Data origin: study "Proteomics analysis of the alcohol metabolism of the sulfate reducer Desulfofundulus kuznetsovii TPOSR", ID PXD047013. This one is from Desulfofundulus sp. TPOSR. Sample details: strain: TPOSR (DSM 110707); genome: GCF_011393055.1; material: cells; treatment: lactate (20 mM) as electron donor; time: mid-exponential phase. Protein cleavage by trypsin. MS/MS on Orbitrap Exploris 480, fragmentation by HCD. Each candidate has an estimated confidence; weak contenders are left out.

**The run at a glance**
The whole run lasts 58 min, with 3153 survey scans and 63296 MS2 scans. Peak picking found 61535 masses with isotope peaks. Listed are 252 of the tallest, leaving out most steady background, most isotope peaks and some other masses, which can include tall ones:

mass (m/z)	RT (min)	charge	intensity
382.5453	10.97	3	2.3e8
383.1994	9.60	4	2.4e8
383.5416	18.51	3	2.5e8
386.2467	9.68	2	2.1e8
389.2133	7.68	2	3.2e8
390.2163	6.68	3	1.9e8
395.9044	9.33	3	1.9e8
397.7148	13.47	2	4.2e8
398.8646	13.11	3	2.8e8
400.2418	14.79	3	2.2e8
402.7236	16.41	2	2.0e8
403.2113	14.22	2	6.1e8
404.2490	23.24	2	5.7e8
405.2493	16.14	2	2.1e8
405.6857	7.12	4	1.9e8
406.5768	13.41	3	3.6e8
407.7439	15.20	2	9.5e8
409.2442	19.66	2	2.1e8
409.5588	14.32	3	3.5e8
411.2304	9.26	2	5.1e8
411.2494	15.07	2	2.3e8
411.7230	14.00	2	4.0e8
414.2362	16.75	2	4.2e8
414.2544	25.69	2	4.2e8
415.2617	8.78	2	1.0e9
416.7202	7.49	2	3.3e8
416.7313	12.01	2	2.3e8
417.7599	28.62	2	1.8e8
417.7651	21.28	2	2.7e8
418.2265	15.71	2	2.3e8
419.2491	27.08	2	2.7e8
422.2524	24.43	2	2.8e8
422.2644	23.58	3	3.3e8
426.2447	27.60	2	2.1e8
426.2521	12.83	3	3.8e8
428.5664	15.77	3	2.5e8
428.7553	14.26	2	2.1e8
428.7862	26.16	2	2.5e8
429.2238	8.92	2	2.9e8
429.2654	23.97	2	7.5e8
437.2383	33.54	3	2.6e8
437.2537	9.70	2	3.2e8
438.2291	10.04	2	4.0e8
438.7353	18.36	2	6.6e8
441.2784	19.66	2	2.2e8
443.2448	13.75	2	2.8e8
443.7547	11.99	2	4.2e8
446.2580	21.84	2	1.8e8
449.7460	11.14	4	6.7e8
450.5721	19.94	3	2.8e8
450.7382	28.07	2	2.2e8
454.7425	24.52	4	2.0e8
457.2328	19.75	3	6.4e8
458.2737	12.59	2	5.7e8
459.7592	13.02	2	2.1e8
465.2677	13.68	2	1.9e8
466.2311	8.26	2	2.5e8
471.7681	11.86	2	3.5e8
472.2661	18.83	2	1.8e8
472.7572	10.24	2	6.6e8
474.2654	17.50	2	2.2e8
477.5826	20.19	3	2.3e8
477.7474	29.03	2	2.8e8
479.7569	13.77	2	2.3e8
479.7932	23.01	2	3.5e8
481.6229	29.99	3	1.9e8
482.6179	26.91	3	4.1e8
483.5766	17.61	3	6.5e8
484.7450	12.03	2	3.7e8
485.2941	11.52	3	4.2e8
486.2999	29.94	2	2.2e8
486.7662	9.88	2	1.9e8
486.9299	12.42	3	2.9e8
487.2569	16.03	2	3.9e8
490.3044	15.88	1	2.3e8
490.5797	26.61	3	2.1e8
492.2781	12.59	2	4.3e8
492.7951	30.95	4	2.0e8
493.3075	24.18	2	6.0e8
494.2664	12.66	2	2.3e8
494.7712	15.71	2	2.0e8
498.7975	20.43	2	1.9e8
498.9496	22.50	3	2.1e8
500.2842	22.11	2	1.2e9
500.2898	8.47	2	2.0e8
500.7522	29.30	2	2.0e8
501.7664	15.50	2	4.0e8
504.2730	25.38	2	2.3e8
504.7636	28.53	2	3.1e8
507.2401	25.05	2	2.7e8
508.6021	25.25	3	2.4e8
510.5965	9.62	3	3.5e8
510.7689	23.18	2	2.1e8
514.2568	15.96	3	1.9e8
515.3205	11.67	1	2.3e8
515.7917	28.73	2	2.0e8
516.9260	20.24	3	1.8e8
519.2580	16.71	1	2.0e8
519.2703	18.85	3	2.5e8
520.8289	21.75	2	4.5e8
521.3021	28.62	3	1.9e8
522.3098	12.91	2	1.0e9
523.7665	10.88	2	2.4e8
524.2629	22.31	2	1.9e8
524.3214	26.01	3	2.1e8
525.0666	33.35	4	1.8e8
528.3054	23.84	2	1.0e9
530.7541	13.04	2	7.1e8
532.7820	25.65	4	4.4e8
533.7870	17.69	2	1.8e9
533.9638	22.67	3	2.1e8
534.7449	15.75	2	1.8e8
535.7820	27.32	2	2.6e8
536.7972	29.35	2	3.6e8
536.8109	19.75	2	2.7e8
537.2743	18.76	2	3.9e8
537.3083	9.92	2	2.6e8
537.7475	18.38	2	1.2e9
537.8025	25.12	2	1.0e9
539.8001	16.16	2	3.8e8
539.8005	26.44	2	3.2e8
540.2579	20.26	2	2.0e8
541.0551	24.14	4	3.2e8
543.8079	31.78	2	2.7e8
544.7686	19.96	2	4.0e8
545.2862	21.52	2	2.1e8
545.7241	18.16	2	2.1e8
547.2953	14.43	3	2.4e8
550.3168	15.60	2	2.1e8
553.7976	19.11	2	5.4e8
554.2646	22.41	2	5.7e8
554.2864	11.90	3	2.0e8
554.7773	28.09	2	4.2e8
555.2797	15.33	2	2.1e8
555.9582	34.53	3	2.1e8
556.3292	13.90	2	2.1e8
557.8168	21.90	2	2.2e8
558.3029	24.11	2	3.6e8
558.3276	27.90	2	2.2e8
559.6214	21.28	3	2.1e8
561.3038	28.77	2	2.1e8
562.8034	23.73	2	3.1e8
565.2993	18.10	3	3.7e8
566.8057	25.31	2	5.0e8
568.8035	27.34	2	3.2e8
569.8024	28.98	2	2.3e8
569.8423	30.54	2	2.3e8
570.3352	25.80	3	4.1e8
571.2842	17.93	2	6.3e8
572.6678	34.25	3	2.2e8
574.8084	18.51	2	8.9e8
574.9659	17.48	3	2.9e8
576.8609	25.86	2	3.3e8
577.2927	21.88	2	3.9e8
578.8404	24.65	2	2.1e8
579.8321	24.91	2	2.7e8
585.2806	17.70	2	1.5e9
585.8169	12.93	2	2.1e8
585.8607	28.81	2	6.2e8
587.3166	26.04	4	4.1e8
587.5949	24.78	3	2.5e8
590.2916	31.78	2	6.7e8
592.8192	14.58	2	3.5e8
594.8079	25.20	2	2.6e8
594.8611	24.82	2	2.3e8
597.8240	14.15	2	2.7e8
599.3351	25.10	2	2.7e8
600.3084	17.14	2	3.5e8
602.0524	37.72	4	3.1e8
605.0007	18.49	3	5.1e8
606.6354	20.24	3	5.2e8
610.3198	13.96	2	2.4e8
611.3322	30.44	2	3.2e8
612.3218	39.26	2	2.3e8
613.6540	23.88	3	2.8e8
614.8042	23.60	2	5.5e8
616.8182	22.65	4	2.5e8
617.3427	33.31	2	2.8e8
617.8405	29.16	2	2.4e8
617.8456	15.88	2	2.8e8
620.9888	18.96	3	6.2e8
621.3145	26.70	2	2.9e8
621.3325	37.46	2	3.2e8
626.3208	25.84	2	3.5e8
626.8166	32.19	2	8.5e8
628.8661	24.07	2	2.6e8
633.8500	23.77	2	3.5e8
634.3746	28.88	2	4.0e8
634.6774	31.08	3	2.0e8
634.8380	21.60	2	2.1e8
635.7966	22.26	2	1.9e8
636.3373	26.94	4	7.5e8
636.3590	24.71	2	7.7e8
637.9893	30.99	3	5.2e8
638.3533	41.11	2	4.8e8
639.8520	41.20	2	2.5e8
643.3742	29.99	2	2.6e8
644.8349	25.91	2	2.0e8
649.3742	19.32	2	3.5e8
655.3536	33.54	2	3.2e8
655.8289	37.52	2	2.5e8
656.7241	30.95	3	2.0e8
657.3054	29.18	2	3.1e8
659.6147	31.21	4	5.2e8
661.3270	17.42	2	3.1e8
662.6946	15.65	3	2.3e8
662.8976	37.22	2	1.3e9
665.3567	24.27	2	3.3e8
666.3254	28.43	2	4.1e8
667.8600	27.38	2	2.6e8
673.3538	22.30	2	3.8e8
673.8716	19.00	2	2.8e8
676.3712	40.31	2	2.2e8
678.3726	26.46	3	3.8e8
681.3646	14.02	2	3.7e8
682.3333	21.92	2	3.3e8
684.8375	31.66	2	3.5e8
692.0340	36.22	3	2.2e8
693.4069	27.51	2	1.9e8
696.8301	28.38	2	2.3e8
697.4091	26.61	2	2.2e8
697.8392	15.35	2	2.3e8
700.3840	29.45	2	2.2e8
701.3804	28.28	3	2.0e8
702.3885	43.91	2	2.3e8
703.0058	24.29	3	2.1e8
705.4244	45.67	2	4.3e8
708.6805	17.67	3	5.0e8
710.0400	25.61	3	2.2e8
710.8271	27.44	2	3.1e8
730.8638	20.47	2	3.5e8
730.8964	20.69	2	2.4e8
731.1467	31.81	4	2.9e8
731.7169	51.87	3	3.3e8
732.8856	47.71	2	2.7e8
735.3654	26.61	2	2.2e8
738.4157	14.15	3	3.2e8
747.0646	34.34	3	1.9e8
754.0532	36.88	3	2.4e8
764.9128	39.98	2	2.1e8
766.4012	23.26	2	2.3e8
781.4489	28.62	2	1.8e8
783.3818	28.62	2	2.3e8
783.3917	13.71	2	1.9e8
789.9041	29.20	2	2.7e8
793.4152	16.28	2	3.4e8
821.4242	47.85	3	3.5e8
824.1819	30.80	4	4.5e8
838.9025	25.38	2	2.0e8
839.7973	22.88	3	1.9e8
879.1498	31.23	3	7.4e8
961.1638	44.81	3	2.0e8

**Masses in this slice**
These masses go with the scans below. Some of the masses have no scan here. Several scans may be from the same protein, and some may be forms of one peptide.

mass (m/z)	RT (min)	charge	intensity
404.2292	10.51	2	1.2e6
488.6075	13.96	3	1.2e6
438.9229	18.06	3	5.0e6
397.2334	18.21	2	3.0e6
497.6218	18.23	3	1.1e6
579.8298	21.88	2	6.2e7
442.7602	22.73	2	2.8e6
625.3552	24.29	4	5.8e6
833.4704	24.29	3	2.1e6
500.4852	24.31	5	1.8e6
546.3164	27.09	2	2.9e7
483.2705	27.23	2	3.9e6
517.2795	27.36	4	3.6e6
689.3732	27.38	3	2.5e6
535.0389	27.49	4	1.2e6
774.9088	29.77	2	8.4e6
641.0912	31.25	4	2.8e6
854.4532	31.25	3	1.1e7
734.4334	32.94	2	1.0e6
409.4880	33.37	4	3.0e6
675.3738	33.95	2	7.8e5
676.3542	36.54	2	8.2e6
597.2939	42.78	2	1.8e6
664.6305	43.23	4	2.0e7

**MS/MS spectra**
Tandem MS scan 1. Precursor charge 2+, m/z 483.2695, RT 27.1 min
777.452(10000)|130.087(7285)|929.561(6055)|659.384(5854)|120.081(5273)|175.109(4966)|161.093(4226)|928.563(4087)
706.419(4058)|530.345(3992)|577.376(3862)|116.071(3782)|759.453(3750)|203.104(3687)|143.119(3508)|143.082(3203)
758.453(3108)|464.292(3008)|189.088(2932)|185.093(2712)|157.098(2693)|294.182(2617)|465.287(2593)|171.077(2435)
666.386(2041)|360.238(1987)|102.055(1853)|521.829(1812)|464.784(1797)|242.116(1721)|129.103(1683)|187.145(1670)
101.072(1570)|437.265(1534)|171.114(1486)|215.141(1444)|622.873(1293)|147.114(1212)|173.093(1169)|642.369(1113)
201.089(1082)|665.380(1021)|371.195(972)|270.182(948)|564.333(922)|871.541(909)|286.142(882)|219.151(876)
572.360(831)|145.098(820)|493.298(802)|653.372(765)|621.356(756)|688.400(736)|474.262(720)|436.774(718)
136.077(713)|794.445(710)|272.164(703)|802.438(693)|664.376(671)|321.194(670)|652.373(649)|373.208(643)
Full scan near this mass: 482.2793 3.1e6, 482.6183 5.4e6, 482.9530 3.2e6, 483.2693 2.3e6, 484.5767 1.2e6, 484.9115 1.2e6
Top candidate: STAEIGLFK
How sure: very high, 99%
Fragment annotation:
y_7: 777.452
y_1-NH3: 130.087
immonium F: 120.081
a_2: 161.093
y_6: 706.419
y_5: 577.376
y_7-H2O: 759.453
y_4: 464.292
b_2: 189.088
y_2: 294.182
b_2-H2O: 171.077
immonium E: 102.055
b_3-H2O: 242.116
y_1-H2O: 129.103
y_1: 147.114
int. AEIG: 371.195
y_6-H2O: 688.400
parent-H2O++: 474.262
Looks chimeric with: TTTTIGLVEGLGKR, 3+, precursor 482.62. Ions: b_2 203.104, y_3 360.238, y_5 530.345, y_6 659.384, y_7 758.453, y_8 871.541, y_9 928.563

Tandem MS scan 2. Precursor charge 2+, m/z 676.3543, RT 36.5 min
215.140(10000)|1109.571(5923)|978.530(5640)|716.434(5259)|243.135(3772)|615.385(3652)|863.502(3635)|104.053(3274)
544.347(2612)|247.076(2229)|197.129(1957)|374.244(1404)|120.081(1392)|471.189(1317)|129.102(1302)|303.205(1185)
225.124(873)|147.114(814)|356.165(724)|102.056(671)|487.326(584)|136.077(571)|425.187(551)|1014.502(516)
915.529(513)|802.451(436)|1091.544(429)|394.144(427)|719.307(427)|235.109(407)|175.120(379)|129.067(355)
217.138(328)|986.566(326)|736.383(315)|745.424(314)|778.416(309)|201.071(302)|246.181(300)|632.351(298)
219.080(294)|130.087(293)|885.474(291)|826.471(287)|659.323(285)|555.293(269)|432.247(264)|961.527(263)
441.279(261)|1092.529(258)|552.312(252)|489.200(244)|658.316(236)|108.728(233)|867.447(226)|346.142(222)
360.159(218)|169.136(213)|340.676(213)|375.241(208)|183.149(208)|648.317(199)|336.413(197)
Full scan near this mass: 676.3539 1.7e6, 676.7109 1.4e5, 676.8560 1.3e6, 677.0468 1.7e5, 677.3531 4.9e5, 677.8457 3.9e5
Top candidate: EIMDFTAGLAGVK
How sure: very high, 99%
Fragment annotation:
a_2: 215.140
y_11: 1109.571
y_10: 978.530
y_8: 716.434
b_2: 243.135
y_7: 615.385
y_9: 863.502
immonium M: 104.053
y_6: 544.347
int. MD: 247.076
y_4: 374.244
immonium F: 120.081
b_4-H2O: 471.189
y_1-H2O: 129.102
y_3: 303.205
b_2-H2O: 225.124
y_1: 147.114
b_3-H2O: 356.165
a_1: 102.056
y_5: 487.326
int. MDF: 394.144
b_6-H2O: 719.307
int. AG: 129.067
y_2: 246.181
int. MD-CO: 219.080
y_1-NH3: 130.087
y_11++: 555.293
b_4: 489.200
int. IMD: 360.159

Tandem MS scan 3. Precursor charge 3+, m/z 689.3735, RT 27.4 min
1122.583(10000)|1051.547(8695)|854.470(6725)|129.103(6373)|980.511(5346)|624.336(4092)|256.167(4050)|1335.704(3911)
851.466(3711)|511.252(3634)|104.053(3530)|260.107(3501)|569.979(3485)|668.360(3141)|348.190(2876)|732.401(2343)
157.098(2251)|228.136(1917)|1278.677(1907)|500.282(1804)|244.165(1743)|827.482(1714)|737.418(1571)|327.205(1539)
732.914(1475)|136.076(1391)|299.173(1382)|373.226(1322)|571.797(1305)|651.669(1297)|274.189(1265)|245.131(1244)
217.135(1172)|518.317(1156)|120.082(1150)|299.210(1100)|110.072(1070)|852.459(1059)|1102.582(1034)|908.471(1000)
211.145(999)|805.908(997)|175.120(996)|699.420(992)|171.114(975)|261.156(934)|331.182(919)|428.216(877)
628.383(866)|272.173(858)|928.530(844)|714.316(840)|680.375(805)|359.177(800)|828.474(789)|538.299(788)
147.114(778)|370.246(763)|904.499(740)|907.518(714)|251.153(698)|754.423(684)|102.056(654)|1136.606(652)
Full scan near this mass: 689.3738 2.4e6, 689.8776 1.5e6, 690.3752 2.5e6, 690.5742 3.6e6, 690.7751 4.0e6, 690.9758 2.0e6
Top candidate: AGMVPFKPYFTGAAKPEVR
How sure: very high, 99%
Fragment annotation:
y_15++: 854.470
y_12: 1335.704
immonium M: 104.053
b_3: 260.107
y_12++: 668.360
y_13++: 732.401
y_4: 500.282
y_8: 827.482
immonium Y: 136.076
int. PFK: 373.226
y_2: 274.189
immonium F: 120.082
y_1: 175.120
y_6: 699.420
a_4: 331.182
y_5: 628.383
y_9: 928.530
b_4: 359.177
y_10++: 538.299
immonium E: 102.056

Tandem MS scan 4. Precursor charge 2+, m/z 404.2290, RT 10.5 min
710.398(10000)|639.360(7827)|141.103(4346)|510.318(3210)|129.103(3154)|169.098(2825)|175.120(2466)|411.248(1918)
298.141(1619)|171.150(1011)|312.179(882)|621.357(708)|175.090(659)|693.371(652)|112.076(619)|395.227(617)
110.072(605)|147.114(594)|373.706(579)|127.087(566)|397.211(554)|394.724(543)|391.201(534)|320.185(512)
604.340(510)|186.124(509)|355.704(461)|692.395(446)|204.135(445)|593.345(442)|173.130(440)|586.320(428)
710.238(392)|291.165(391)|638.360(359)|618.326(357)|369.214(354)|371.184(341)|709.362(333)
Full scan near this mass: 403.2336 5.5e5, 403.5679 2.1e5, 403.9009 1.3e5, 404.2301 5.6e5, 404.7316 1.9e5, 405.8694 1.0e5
Top candidate: PAEVVHR
How sure: very high, 99%
Fragment annotation:
y_6: 710.398
y_5: 639.360
a_2: 141.103
y_4: 510.318
b_2: 169.098
y_1: 175.120
y_3: 411.248
b_3: 298.141
y_2: 312.179
y_6-NH3: 693.371
parent-H2O++: 395.227
immonium H: 110.072
b_4: 397.211
y_5++: 320.185
y_6++: 355.704
a_4: 369.214

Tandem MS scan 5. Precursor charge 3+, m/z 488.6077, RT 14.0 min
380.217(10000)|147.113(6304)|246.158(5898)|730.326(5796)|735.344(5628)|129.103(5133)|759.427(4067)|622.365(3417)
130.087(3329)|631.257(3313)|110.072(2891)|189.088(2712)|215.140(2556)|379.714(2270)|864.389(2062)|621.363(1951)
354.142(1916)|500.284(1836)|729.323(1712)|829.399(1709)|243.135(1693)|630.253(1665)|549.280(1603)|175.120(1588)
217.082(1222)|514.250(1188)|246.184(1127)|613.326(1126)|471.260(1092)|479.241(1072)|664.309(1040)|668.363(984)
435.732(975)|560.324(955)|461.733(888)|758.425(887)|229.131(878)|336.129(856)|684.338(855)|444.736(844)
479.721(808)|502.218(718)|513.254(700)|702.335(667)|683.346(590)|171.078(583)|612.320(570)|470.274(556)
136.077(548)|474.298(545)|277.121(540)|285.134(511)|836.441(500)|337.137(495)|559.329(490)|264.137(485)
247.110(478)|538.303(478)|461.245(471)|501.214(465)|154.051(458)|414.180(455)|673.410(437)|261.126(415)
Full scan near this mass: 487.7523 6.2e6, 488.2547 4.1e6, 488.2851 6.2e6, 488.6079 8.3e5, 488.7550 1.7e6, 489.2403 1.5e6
Top candidate: no peptide assigned

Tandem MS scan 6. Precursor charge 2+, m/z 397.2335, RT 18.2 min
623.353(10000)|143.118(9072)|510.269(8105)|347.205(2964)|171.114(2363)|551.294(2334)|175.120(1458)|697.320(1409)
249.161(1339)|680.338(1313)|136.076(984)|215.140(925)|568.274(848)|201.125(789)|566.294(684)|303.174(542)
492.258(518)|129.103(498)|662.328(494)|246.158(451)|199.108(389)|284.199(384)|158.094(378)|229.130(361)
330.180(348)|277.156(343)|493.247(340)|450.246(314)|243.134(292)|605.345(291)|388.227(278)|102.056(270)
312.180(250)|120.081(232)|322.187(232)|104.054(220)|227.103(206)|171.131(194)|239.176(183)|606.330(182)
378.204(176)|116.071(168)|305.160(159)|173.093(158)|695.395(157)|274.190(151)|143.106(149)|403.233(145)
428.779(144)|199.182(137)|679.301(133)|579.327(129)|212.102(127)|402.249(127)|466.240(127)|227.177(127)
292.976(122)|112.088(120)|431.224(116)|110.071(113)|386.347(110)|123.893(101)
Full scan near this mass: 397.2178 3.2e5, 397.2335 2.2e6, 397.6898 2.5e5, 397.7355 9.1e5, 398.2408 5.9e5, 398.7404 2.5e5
Top candidate: LGISFTR
How sure: low, 45%
Fragment annotation:
y_5: 623.353
a_2: 143.118
y_4: 510.269
b_2: 171.114
y_1: 175.120
int. IS: 201.125
y_5-H2O++: 303.174
y_4-H2O: 492.258
b_3: 284.199
y_1-NH3: 158.094
y_4-NH3: 493.247
y_5-H2O: 605.345
parent-H2O++: 388.227
y_5++: 312.180
immonium F: 120.081
y_5-NH3: 606.330
immonium R-NH3: 112.088

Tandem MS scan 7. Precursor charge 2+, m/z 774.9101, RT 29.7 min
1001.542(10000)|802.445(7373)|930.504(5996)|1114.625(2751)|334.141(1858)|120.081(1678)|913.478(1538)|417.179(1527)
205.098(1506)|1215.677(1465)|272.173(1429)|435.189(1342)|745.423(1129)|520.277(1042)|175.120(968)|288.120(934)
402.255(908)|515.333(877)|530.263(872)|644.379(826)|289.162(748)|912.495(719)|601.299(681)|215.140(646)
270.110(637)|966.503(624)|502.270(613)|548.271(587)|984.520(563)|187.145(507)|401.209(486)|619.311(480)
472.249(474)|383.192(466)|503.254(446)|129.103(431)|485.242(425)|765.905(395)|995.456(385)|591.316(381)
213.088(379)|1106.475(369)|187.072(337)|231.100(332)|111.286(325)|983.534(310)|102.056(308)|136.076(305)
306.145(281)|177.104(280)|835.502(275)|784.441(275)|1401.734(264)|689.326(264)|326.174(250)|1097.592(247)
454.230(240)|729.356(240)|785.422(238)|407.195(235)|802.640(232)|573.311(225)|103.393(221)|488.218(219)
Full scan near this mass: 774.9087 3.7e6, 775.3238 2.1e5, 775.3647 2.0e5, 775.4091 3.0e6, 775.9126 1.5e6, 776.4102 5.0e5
Top candidate: FGETLAQGTEILNR
How sure: very high, 99%
Fragment annotation:
y_9: 1001.542
y_7: 802.445
y_8: 930.504
y_10: 1114.625
b_3: 334.141
immonium F: 120.081
y_8-NH3: 913.478
b_4-H2O: 417.179
b_2: 205.098
y_11: 1215.677
b_4: 435.189
y_6: 745.423
a_5: 520.277
y_1: 175.120
int. GET: 288.120
y_4: 515.333
b_5-H2O: 530.263
y_5: 644.379
y_2: 289.162
y_8-H2O: 912.495
b_6-H2O: 601.299
int. TL: 215.140
int. GET-H2O: 270.110
b_5: 548.271
y_9-NH3: 984.520
int. TL-CO: 187.145
b_6: 619.311
parent-H2O++: 765.905
a_6: 591.316
int. ET-H2O: 213.088
int. GE: 187.072
int. ET: 231.100
y_9-H2O: 983.534
immonium E: 102.056
a_3: 306.145
a_2: 177.104
y_7-H2O: 784.441
y_13: 1401.734
y_10-NH3: 1097.592
b_7-H2O: 729.356
y_7-NH3: 785.422
a_4: 407.195

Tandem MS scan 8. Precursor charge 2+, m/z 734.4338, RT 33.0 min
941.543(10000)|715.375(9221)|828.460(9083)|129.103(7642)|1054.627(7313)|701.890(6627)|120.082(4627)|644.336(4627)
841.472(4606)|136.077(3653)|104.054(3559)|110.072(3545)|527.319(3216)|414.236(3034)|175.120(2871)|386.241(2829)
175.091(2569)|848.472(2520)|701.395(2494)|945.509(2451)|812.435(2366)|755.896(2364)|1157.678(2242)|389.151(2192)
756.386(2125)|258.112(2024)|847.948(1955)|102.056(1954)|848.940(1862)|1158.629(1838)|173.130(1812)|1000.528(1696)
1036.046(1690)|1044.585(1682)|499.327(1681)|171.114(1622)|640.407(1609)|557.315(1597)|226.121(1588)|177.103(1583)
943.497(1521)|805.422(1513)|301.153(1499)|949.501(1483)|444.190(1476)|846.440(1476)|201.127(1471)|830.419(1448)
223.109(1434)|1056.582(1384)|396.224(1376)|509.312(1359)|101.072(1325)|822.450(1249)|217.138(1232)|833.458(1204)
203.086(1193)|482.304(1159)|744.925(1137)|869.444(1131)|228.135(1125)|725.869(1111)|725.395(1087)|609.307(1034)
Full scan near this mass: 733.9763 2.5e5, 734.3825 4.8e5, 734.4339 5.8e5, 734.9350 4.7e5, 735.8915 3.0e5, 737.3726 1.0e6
Top candidate: LGSGVILLASPVGER
How sure: very high, 98%
Fragment annotation:
y_9: 941.543
y_7: 715.375
y_8: 828.460
y_10: 1054.627
y_6: 644.336
b_6: 527.319
b_5: 414.236
y_1: 175.120
a_5: 386.241
immonium E: 102.056
a_6: 499.327
b_2: 171.114
b_7: 640.407
int. GSGV: 301.153
b_5-H2O: 396.224
b_6-H2O: 509.312

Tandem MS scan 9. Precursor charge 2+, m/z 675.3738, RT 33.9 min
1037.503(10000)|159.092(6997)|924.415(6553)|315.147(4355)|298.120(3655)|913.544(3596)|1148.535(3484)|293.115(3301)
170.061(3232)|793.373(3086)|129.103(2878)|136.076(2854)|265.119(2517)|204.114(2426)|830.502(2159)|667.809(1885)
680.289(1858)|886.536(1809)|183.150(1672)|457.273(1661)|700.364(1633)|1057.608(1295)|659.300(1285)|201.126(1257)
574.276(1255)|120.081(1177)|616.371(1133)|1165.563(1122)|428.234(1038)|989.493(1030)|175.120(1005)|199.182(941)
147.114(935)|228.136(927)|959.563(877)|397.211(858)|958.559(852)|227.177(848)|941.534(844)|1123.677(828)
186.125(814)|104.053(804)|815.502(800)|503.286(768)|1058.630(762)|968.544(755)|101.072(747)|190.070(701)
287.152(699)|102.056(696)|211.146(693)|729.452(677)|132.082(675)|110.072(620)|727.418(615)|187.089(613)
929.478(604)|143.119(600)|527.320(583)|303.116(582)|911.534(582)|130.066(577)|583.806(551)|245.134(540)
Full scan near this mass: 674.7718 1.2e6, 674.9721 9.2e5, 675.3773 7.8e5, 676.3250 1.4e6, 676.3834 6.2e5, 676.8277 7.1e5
Top candidate: YEVQTLLEQVK
How sure: very high, 99%
Fragment annotation:
b_2: 293.115
y_1-H2O: 129.103
immonium Y: 136.076
a_2: 265.119
y_7: 830.502
y_5: 616.371
y_1: 147.114
y_8 M+1: 959.563
y_8: 958.559
y_8-NH3: 941.534
y_4: 503.286
immonium Q: 101.072
immonium E: 102.056
y_6: 729.452

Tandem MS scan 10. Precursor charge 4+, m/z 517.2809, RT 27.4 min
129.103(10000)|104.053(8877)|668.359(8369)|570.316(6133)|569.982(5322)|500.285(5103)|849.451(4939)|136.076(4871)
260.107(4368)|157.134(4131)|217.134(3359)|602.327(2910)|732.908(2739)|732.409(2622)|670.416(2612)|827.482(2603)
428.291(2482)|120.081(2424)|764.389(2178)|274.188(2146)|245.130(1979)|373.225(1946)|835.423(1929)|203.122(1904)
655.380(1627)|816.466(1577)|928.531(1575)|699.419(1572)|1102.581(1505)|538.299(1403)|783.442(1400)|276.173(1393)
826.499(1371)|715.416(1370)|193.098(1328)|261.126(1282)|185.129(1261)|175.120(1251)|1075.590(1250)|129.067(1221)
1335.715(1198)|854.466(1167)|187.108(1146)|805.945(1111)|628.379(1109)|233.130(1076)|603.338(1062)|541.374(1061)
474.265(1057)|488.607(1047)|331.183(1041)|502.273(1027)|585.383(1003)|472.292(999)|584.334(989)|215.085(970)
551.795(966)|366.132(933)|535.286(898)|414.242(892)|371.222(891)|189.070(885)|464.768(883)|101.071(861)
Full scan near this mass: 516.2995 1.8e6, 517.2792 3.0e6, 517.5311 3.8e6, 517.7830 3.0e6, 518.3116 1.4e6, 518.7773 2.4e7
The same neutral mass as scan 3, at another charge and at about the same time. Recurring here: scan 3's y_6, y_8, y_9, y_10++, y_12, y_12++, y_13++ and y_15++.
Top candidate: AGMVPFKPYFTGAAKPEVR
How sure: very high, 99%
Fragment annotation:
immonium M: 104.053
y_12++: 668.359
y_15+++ M+1: 570.316
y_15+++: 569.982
y_4: 500.285
immonium Y: 136.076
b_3: 260.107
int. PF-CO: 217.134
y_13++ M+1: 732.908
y_13++: 732.409
y_8: 827.482
immonium F: 120.081
y_2: 274.188
int. PF: 245.130
int. PFK: 373.225
y_9: 928.531
y_6: 699.419
y_10++: 538.299
int. FK: 276.173
int. PY: 261.126
y_1: 175.120
y_10: 1075.590
b_2: 129.067
y_12: 1335.715
y_15++: 854.466
y_14++: 805.945
y_5: 628.379
int. PY-CO: 233.130
y_13+++: 488.607
int. VPFK: 472.292
y_8++: 414.242
int. GM: 189.070
y_9++: 464.768
a_2: 101.071

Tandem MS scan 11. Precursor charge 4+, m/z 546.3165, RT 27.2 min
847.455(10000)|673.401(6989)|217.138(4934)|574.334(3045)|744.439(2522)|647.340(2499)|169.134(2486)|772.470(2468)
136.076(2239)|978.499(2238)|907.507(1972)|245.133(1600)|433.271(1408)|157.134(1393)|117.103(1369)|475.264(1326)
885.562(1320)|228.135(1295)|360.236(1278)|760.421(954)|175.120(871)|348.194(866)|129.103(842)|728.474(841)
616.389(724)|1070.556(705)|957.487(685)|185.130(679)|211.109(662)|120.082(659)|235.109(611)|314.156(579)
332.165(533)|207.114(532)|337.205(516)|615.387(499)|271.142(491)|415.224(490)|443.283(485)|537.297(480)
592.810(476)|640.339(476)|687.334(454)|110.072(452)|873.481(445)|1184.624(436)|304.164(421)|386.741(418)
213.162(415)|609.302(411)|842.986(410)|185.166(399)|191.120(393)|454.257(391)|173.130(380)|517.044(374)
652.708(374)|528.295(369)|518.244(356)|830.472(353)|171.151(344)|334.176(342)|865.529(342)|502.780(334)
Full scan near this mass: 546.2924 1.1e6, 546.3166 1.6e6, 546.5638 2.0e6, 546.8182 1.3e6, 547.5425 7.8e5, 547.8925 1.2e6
Top candidate: VQNGVLKEND(+14.02)SVLVVVDGKR
How sure: very low, 20%
Not ruled out: VQNGVLKE(+14.02)NDSVLVVVDGKR - very low, 10%; VQNGVLK(+14.02)ENDSVLVVVDGKR - very low, 5%
Too few site-determining ions to place the modification firmly.
Fragment annotation under the best match:
y_6: 673.401
y_5: 574.334
y_7: 772.470
y_4: 475.264
y_8: 885.562
b_2: 228.135
y_3: 360.236
y_1: 175.120
b_2-NH3: 211.109
y_6++: 337.205
int. NGV: 271.142
y_8++: 443.283
b_12-H2O++: 640.339
y_7++: 386.741
y_15++: 842.986

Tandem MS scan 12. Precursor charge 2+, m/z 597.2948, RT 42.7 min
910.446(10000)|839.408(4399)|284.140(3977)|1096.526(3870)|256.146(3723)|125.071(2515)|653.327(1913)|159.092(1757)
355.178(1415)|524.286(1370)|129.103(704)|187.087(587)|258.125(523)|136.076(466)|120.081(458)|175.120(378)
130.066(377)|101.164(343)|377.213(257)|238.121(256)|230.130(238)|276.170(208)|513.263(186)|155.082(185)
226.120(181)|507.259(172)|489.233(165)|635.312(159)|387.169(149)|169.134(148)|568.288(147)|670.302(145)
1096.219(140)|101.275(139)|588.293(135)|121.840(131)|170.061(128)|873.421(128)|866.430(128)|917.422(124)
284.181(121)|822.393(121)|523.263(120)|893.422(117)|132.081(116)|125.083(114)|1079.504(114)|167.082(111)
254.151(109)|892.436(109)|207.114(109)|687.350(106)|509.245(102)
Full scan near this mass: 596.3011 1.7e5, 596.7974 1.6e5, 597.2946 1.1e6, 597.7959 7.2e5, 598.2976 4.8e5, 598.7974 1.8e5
Top candidate: PWAWEFTTR
How sure: very high, 99%
Fragment annotation:
y_7: 910.446
y_6: 839.408
b_2: 284.140
y_8: 1096.526
a_2: 256.146
y_5: 653.327
immonium W: 159.092
b_3: 355.178
y_4: 524.286
int. WA: 258.125
immonium F: 120.081
y_1: 175.120
y_3: 377.213
int. WA-CO: 230.130
y_2: 276.170
y_4-NH3: 507.259
y_5-H2O: 635.312
int. AWE: 387.169
b_5: 670.302
parent-H2O++: 588.293
y_7-NH3: 893.422
y_8-NH3: 1079.504
y_7-H2O: 892.436

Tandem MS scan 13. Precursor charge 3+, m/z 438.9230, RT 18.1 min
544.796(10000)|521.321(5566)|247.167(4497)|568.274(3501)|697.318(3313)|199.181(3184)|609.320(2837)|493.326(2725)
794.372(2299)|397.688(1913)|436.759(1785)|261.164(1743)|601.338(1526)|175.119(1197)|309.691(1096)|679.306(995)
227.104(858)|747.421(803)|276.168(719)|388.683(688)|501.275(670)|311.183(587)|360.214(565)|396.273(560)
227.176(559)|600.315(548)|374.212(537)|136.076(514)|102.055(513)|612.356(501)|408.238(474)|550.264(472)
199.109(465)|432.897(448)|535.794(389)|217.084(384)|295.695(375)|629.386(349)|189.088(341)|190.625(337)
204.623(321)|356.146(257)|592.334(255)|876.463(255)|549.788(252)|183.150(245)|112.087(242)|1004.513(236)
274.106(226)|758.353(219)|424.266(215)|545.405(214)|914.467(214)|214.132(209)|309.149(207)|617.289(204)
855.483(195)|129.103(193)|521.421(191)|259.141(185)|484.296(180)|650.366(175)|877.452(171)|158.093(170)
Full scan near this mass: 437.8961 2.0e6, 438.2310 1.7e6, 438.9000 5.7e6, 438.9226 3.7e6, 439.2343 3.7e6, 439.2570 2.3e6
Top candidate: LISEGSVGAGLRR
How sure: very high, 99%
Fragment annotation:
y_11++: 544.796
a_2: 199.181
y_9++: 436.759
y_12++: 601.338
y_1: 175.119
y_10++: 501.275
b_2: 227.176
immonium E: 102.055
y_6-NH3: 612.356
y_11-H2O++: 535.794
y_6: 629.386
y_12-H2O++: 592.334
immonium R-NH3: 112.087
int. SEG: 274.106
y_9-NH3: 855.483
y_4-NH3: 484.296
y_1-NH3: 158.093

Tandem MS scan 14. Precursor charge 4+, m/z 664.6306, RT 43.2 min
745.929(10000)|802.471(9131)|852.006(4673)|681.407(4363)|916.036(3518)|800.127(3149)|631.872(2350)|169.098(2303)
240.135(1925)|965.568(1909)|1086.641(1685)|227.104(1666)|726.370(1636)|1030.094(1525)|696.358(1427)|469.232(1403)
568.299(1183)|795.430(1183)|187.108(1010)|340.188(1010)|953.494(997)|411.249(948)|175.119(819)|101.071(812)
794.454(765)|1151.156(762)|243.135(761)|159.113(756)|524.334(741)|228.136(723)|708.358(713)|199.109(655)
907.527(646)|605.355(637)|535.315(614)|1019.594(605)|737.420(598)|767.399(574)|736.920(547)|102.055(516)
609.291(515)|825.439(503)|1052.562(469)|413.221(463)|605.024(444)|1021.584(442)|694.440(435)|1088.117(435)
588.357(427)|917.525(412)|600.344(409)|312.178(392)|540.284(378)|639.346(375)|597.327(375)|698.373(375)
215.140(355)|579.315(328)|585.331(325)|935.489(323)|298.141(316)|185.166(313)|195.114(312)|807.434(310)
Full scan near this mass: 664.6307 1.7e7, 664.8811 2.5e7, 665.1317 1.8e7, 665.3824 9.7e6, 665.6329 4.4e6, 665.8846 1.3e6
Top candidate: VSAPELEVQVLEVSRPVEGIIVHR
How sure: very high, 99%
Fragment annotation:
y_13++: 745.929
y_14++: 802.471
y_15++: 852.006
y_12++: 681.407
y_16++: 916.036
y_21+++: 800.127
y_11++: 631.872
b_2-H2O: 169.098
b_3-H2O: 240.135
y_17++: 965.568
y_19++: 1086.641
int. PE: 227.104
b_7: 726.370
y_18++: 1030.094
int. PELEVQ: 696.358
int. PELE: 469.232
int. PELEV: 568.299
b_2: 187.108
int. PEL: 340.188
b_9: 953.494
y_3: 411.249
y_1: 175.119
immonium Q: 101.071
y_20++: 1151.156
int. EL: 243.135
a_2: 159.113
y_4: 524.334
int. VQ: 228.136
b_7-H2O: 708.358
int. PE-CO: 199.109
y_16-NH3++: 907.527
y_14+++: 535.315
y_9: 1019.594
y_13-NH3++: 737.420
y_13-H2O++: 736.920
immonium E: 102.055
b_8: 825.439
b_10: 1052.562
y_18-NH3++: 1021.584
y_6: 694.440
y_10++: 588.357
y_21++++: 600.344
y_2: 312.178
b_6: 597.327
a_7: 698.373
int. EL-CO: 215.140
b_6-H2O: 579.315
b_9-H2O: 935.489
int. APE: 298.141
b_8-H2O: 807.434

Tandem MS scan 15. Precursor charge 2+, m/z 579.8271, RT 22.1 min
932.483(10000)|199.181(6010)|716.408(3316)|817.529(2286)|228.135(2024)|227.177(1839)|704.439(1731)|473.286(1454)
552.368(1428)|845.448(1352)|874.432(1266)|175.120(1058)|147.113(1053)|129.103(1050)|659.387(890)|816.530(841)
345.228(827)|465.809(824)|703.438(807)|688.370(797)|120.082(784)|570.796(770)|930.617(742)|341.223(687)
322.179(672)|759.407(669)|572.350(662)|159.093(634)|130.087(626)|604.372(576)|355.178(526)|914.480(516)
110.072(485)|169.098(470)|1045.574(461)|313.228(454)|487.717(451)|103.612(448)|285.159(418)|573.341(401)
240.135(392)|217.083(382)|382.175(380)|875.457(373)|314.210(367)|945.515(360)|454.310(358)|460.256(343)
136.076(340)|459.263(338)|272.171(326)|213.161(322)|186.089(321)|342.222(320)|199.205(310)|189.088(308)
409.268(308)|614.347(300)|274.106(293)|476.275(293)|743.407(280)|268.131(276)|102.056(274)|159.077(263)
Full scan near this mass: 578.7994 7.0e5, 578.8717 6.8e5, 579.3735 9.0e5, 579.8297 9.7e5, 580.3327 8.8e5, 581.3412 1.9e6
Relative to scan 13, the neutral mass is about 156.11 Da lighter. The peaks in common include that scan's b_2 and y_1. Moved by the same mass: scan 13's y_6 to 473.286 (y_5 here).
Top candidate: LISEGSVGAGLR
How sure: high, 90%
Fragment annotation:
y_10: 932.483
a_2: 199.181
y_8: 716.408
b_2: 227.177
y_5: 473.286
y_9: 845.448
y_1: 175.120
y_7: 659.387
y_3: 345.228
y_6: 572.350
y_10-H2O: 914.480
y_11: 1045.574
int. VGAG: 285.159
int. SE: 217.083
b_3: 314.210
int. GAG: 186.089
int. SE-CO: 189.088
int. SEG: 274.106
b_8: 743.407
immonium E: 102.056
Looks chimeric with: GGLLLVKETVK, 2+, precursor 578.87. Ions: y_1 147.113, b_3 228.135, b_4 341.223, y_4 476.275, y_5 604.372, y_6 703.438

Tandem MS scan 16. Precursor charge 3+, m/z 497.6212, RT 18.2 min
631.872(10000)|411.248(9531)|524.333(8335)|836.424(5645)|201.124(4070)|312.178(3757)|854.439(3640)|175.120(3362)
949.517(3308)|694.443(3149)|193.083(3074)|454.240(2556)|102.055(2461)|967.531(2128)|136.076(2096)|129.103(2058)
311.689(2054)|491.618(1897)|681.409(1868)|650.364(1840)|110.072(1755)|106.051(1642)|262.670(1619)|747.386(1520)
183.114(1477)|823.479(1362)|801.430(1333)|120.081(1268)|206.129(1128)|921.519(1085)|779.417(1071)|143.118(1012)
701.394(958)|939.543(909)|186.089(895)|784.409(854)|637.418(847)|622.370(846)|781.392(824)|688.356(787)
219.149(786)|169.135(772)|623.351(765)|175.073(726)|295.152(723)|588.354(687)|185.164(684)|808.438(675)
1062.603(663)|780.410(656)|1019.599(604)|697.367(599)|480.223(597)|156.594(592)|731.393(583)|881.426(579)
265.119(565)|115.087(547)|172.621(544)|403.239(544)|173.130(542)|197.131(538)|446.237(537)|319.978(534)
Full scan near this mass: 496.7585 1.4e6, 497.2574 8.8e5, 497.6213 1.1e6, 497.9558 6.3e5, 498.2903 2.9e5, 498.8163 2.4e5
Against scan 14, this peptide measures about 1164.65 Da lighter. The peaks in common include scan 14's y_2, y_3, y_4, y_6, y_9, y_10++, y_11++ and y_12++.
Top candidate: EVSRPVEGIIVHR
How sure: very high, 99%
Fragment annotation:
y_11++: 631.872
y_3: 411.248
y_4: 524.333
b_8-H2O: 836.424
a_2: 201.124
y_2: 312.178
b_8: 854.439
y_1: 175.120
b_9-H2O: 949.517
y_6: 694.443
b_4-H2O: 454.240
a_1: 102.055
b_9: 967.531
parent-H2O+++: 491.618
y_12++: 681.409
b_6-H2O: 650.364
immonium H: 110.072
y_4++: 262.670
y_7: 823.479
y_3++: 206.129
b_7-H2O: 779.417
y_5: 637.418
int. PV-CO: 169.135
y_11-NH3++: 623.351
y_2-NH3: 295.152
y_10++: 588.354
b_10-H2O: 1062.603
y_9: 1019.599
y_2++: 156.594
y_7-H2O++: 403.239
int. PV: 197.131

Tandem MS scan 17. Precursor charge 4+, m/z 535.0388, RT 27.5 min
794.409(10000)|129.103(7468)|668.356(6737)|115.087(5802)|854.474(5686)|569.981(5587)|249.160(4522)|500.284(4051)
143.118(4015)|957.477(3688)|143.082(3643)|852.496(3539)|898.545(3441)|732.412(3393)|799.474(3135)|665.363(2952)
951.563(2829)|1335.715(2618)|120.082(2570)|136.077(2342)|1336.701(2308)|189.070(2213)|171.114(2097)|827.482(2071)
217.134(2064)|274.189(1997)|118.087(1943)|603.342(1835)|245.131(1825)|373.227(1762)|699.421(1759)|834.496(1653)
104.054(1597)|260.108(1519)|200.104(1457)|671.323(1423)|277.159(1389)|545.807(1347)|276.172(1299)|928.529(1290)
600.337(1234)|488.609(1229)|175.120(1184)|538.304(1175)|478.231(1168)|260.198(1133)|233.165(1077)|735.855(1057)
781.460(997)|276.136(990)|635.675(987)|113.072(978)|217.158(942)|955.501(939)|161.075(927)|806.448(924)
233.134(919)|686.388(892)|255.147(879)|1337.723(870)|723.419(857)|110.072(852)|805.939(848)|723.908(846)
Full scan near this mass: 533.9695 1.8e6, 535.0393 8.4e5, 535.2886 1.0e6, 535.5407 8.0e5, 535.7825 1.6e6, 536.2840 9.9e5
Compared with scan 3, the neutral mass is about 71.03 Da heavier. Shared peaks include scan 3's y_6, y_8, y_9, y_10++, y_12, y_12++, y_13++ and y_15++.
Top candidate: AAGMVPFKPYFTGAAKPEVR
How sure: very high, 99%
Fragment annotation:
y_12++: 668.356
a_2: 115.087
y_15++: 854.474
y_15+++: 569.981
y_4: 500.284
b_2: 143.082
y_13++: 732.412
y_12: 1335.715
immonium F: 120.082
immonium Y: 136.077
y_8: 827.482
y_2: 274.189
int. PFK: 373.227
y_6: 699.421
immonium M: 104.054
int. AGM: 260.108
b_3: 200.104
y_9: 928.529
y_13+++: 488.609
y_1: 175.120
y_10++: 538.304
y_14++ M+1: 806.448
y_14++: 805.939
y_13-NH3++: 723.908

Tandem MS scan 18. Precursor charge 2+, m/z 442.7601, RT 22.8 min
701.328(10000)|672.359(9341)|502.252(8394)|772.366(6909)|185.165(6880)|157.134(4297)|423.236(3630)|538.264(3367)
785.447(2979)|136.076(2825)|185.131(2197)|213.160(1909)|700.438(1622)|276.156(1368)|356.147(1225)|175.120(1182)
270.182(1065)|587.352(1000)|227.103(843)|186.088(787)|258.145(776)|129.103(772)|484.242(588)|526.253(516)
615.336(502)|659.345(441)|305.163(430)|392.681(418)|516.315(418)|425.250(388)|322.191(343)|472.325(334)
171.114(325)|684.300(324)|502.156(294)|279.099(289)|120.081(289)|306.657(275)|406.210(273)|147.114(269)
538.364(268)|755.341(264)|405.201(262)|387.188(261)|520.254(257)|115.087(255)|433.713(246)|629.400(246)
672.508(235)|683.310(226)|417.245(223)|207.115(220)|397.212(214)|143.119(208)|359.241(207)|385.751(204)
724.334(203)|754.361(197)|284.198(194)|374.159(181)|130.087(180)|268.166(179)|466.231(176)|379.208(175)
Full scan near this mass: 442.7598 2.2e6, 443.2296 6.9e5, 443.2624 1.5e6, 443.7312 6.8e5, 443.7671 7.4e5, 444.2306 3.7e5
Top candidate: VLGLPEEK
How sure: very high, 99%
Fragment annotation:
y_6: 672.359
y_4: 502.252
a_2: 185.165
y_7: 785.447
b_2: 213.160
y_2: 276.156
int. PEE: 356.147
b_3: 270.182
int. PE: 227.103
y_2-H2O: 258.145
y_1-H2O: 129.103
y_4-H2O: 484.242
y_5: 615.336
int. LG: 171.114
y_1: 147.114
y_3: 405.201
y_3-H2O: 387.188
int. GLPE: 397.212
int. LG-CO: 143.119
int. LGL: 284.198
y_1-NH3: 130.087
int. GLP: 268.166

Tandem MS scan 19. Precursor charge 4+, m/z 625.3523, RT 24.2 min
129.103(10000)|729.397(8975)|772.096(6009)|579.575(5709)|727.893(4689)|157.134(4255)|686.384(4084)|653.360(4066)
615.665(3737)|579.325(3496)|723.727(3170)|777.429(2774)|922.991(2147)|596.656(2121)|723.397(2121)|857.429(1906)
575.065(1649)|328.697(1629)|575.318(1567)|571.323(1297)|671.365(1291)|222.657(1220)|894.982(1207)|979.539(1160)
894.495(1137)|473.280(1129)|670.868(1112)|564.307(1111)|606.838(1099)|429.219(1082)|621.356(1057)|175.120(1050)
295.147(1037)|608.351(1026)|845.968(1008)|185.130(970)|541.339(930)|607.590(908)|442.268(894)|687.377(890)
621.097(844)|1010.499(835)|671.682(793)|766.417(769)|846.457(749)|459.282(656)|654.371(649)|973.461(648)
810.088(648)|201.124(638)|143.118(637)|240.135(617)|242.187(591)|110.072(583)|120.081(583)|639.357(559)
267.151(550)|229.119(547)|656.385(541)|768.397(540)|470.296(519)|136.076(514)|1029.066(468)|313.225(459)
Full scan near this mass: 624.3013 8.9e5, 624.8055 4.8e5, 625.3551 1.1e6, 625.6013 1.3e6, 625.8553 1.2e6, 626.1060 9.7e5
Top candidate: SLKEVLGGHVHQAGSLVEPDRLR at M+1
How sure: high, 90%
Fragment annotation:
b_11++: 579.325
y_20+++: 723.727
y_21++++: 575.065
y_5++: 328.697
y_21++++ M+1: 575.318
y_10++: 571.323
y_12++ M+1: 671.365
y_3++: 222.657
y_12++: 670.868
y_11++: 606.838
y_1: 175.120
y_21+++: 766.417
b_2: 201.124
immonium H: 110.072
y_5-NH3: 639.357
y_5: 656.385
y_6-NH3: 768.397

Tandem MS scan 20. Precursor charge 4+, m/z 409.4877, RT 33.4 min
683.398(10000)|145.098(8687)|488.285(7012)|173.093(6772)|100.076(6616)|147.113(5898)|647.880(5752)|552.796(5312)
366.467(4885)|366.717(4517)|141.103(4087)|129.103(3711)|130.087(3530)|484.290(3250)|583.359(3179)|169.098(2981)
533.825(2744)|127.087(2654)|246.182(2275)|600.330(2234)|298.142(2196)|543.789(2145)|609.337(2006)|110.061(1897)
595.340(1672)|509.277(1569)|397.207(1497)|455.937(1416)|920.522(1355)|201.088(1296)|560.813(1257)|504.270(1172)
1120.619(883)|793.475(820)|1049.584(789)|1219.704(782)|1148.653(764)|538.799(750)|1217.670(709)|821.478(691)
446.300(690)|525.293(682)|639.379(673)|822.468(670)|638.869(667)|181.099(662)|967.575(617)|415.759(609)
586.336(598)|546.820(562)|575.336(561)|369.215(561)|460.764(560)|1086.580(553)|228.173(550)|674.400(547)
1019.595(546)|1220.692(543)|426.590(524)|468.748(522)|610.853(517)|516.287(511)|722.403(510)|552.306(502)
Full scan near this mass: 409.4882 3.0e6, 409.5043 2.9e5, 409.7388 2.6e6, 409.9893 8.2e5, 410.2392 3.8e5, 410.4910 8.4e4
Top candidate: ATPAEVVHRVESLVK
How sure: very high, 99%
Fragment annotation:
y_12++: 683.398
a_2: 145.098
y_13+++: 488.285
b_2: 173.093
y_1: 147.113
y_11++: 647.880
y_13++++: 366.467
y_13++++ M+1: 366.717
int. PA-CO: 141.103
y_1-H2O: 129.103
y_1-NH3: 130.087
y_8++: 484.290
y_10++: 583.359
int. PA: 169.098
y_9++: 533.825
y_2: 246.182
int. PAE: 298.142
int. PAEV: 397.207
y_12+++: 455.937
int. AE: 201.088
y_4: 446.300
y_11-H2O++: 638.869
y_8: 967.575
y_7++: 415.759
y_5: 575.336
y_2-H2O: 228.173

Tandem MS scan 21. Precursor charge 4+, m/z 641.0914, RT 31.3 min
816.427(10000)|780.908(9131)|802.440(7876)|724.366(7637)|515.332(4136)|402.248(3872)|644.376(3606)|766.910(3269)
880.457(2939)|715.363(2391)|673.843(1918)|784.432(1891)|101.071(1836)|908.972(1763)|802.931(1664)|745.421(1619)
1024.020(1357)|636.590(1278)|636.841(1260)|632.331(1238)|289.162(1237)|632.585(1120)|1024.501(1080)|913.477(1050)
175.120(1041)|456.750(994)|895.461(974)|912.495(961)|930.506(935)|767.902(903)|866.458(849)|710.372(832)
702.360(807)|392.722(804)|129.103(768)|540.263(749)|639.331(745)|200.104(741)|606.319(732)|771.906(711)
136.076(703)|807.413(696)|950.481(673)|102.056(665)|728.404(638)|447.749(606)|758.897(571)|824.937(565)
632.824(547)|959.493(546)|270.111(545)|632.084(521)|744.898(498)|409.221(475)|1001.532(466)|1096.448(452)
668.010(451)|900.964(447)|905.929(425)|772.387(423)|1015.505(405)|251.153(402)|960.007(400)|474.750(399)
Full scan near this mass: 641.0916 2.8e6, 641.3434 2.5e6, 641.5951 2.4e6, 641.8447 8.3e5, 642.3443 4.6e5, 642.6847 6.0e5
Against scan 7, this peptide measures about 1012.53 Da heavier. The peaks in common include scan 7's y_1, y_2, y_4, y_5, y_6, y_7, y_8 and y_9.
Top candidate: IIRSEEERFGETLAQGTEILNR
How sure: very high, 99%
Fragment annotation:
b_14++: 816.427
b_13++: 780.908
y_7: 802.440
b_12++: 724.366
y_4: 515.332
y_3: 402.248
y_5: 644.376
b_15++: 880.457
b_12-H2O++: 715.363
b_11++: 673.843
y_7-H2O: 784.432
immonium Q: 101.071
b_16++: 908.972
y_6: 745.421
b_18++: 1024.020
parent-H2O++++: 636.590
parent-NH3++++: 636.841
y_2: 289.162
y_8-NH3: 913.477
y_1: 175.120
y_8-H2O++: 456.750
y_8-H2O: 912.495
y_8: 930.506
y_7-H2O++: 392.722
int. AQ: 200.104
b_16+++: 606.319
b_13-H2O++: 771.906
b_14-H2O++: 807.413
b_17-H2O++: 950.481
immonium E: 102.056
b_6: 728.404
b_17++: 959.493
y_9: 1001.532
b_13-NH3++: 772.387
b_18-NH3++: 1015.505

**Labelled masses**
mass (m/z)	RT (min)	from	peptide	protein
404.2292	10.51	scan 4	PAEVVHR	alaS
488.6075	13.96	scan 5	not assigned	-
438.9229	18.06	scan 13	LISEGSVGAGLRR	alaS
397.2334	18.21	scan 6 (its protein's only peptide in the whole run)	LGISFTR (only a guess)	MazG-like family protein (A0A6N7IWV0), if the peptide is right (rests on one peptide)
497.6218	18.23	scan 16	EVSRPVEGIIVHR	alaS
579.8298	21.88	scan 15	LISEGSVGAGLR	alaS
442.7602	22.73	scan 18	VLGLPEEK	alaS
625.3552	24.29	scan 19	SLKEVLGGHVHQAGSLVEPDRLR at M+1	a variant or close relative of alaS
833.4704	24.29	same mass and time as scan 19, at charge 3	SLKEVLGGHVHQAGSLVEPDRLR at M+1	a variant or close relative of alaS
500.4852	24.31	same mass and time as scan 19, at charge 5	SLKEVLGGHVHQAGSLVEPDRLR at M+1	a variant or close relative of alaS
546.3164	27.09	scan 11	VQNGVLKEND(+14.02)SVLVVVDGKR (only a guess)	alaS, if the peptide is right
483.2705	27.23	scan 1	STAEIGLFK	alaS
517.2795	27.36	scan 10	AGMVPFKPYFTGAAKPEVR	alaS
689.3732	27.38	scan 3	AGMVPFKPYFTGAAKPEVR	alaS
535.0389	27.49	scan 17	AAGMVPFKPYFTGAAKPEVR	alaS
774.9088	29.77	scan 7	FGETLAQGTEILNR	alaS
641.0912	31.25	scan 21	IIRSEEERFGETLAQGTEILNR	alaS
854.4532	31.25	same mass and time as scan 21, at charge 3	IIRSEEERFGETLAQGTEILNR	alaS
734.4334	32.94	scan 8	LGSGVILLASPVGER	alaS
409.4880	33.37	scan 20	ATPAEVVHRVESLVK	alaS
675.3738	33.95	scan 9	YEVQTLLEQVK	alaS
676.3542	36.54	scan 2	EIMDFTAGLAGVK	alaS
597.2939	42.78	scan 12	PWAWEFTTR	alaS
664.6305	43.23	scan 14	VSAPELEVQVLEVSRPVEGIIVHR	alaS

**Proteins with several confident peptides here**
- Scans 1, 2, 3, 4, 7, 8, 9, 10, 12, 13, 14, 15, 16, 17, 18, 19, 20 and 21: 17 peptides of Alanine--tRNA ligase (alaS, A0A1M6ID53, Desulfofundulus thermosubterraneus) or of its close relatives. Scan 11 may belong here too.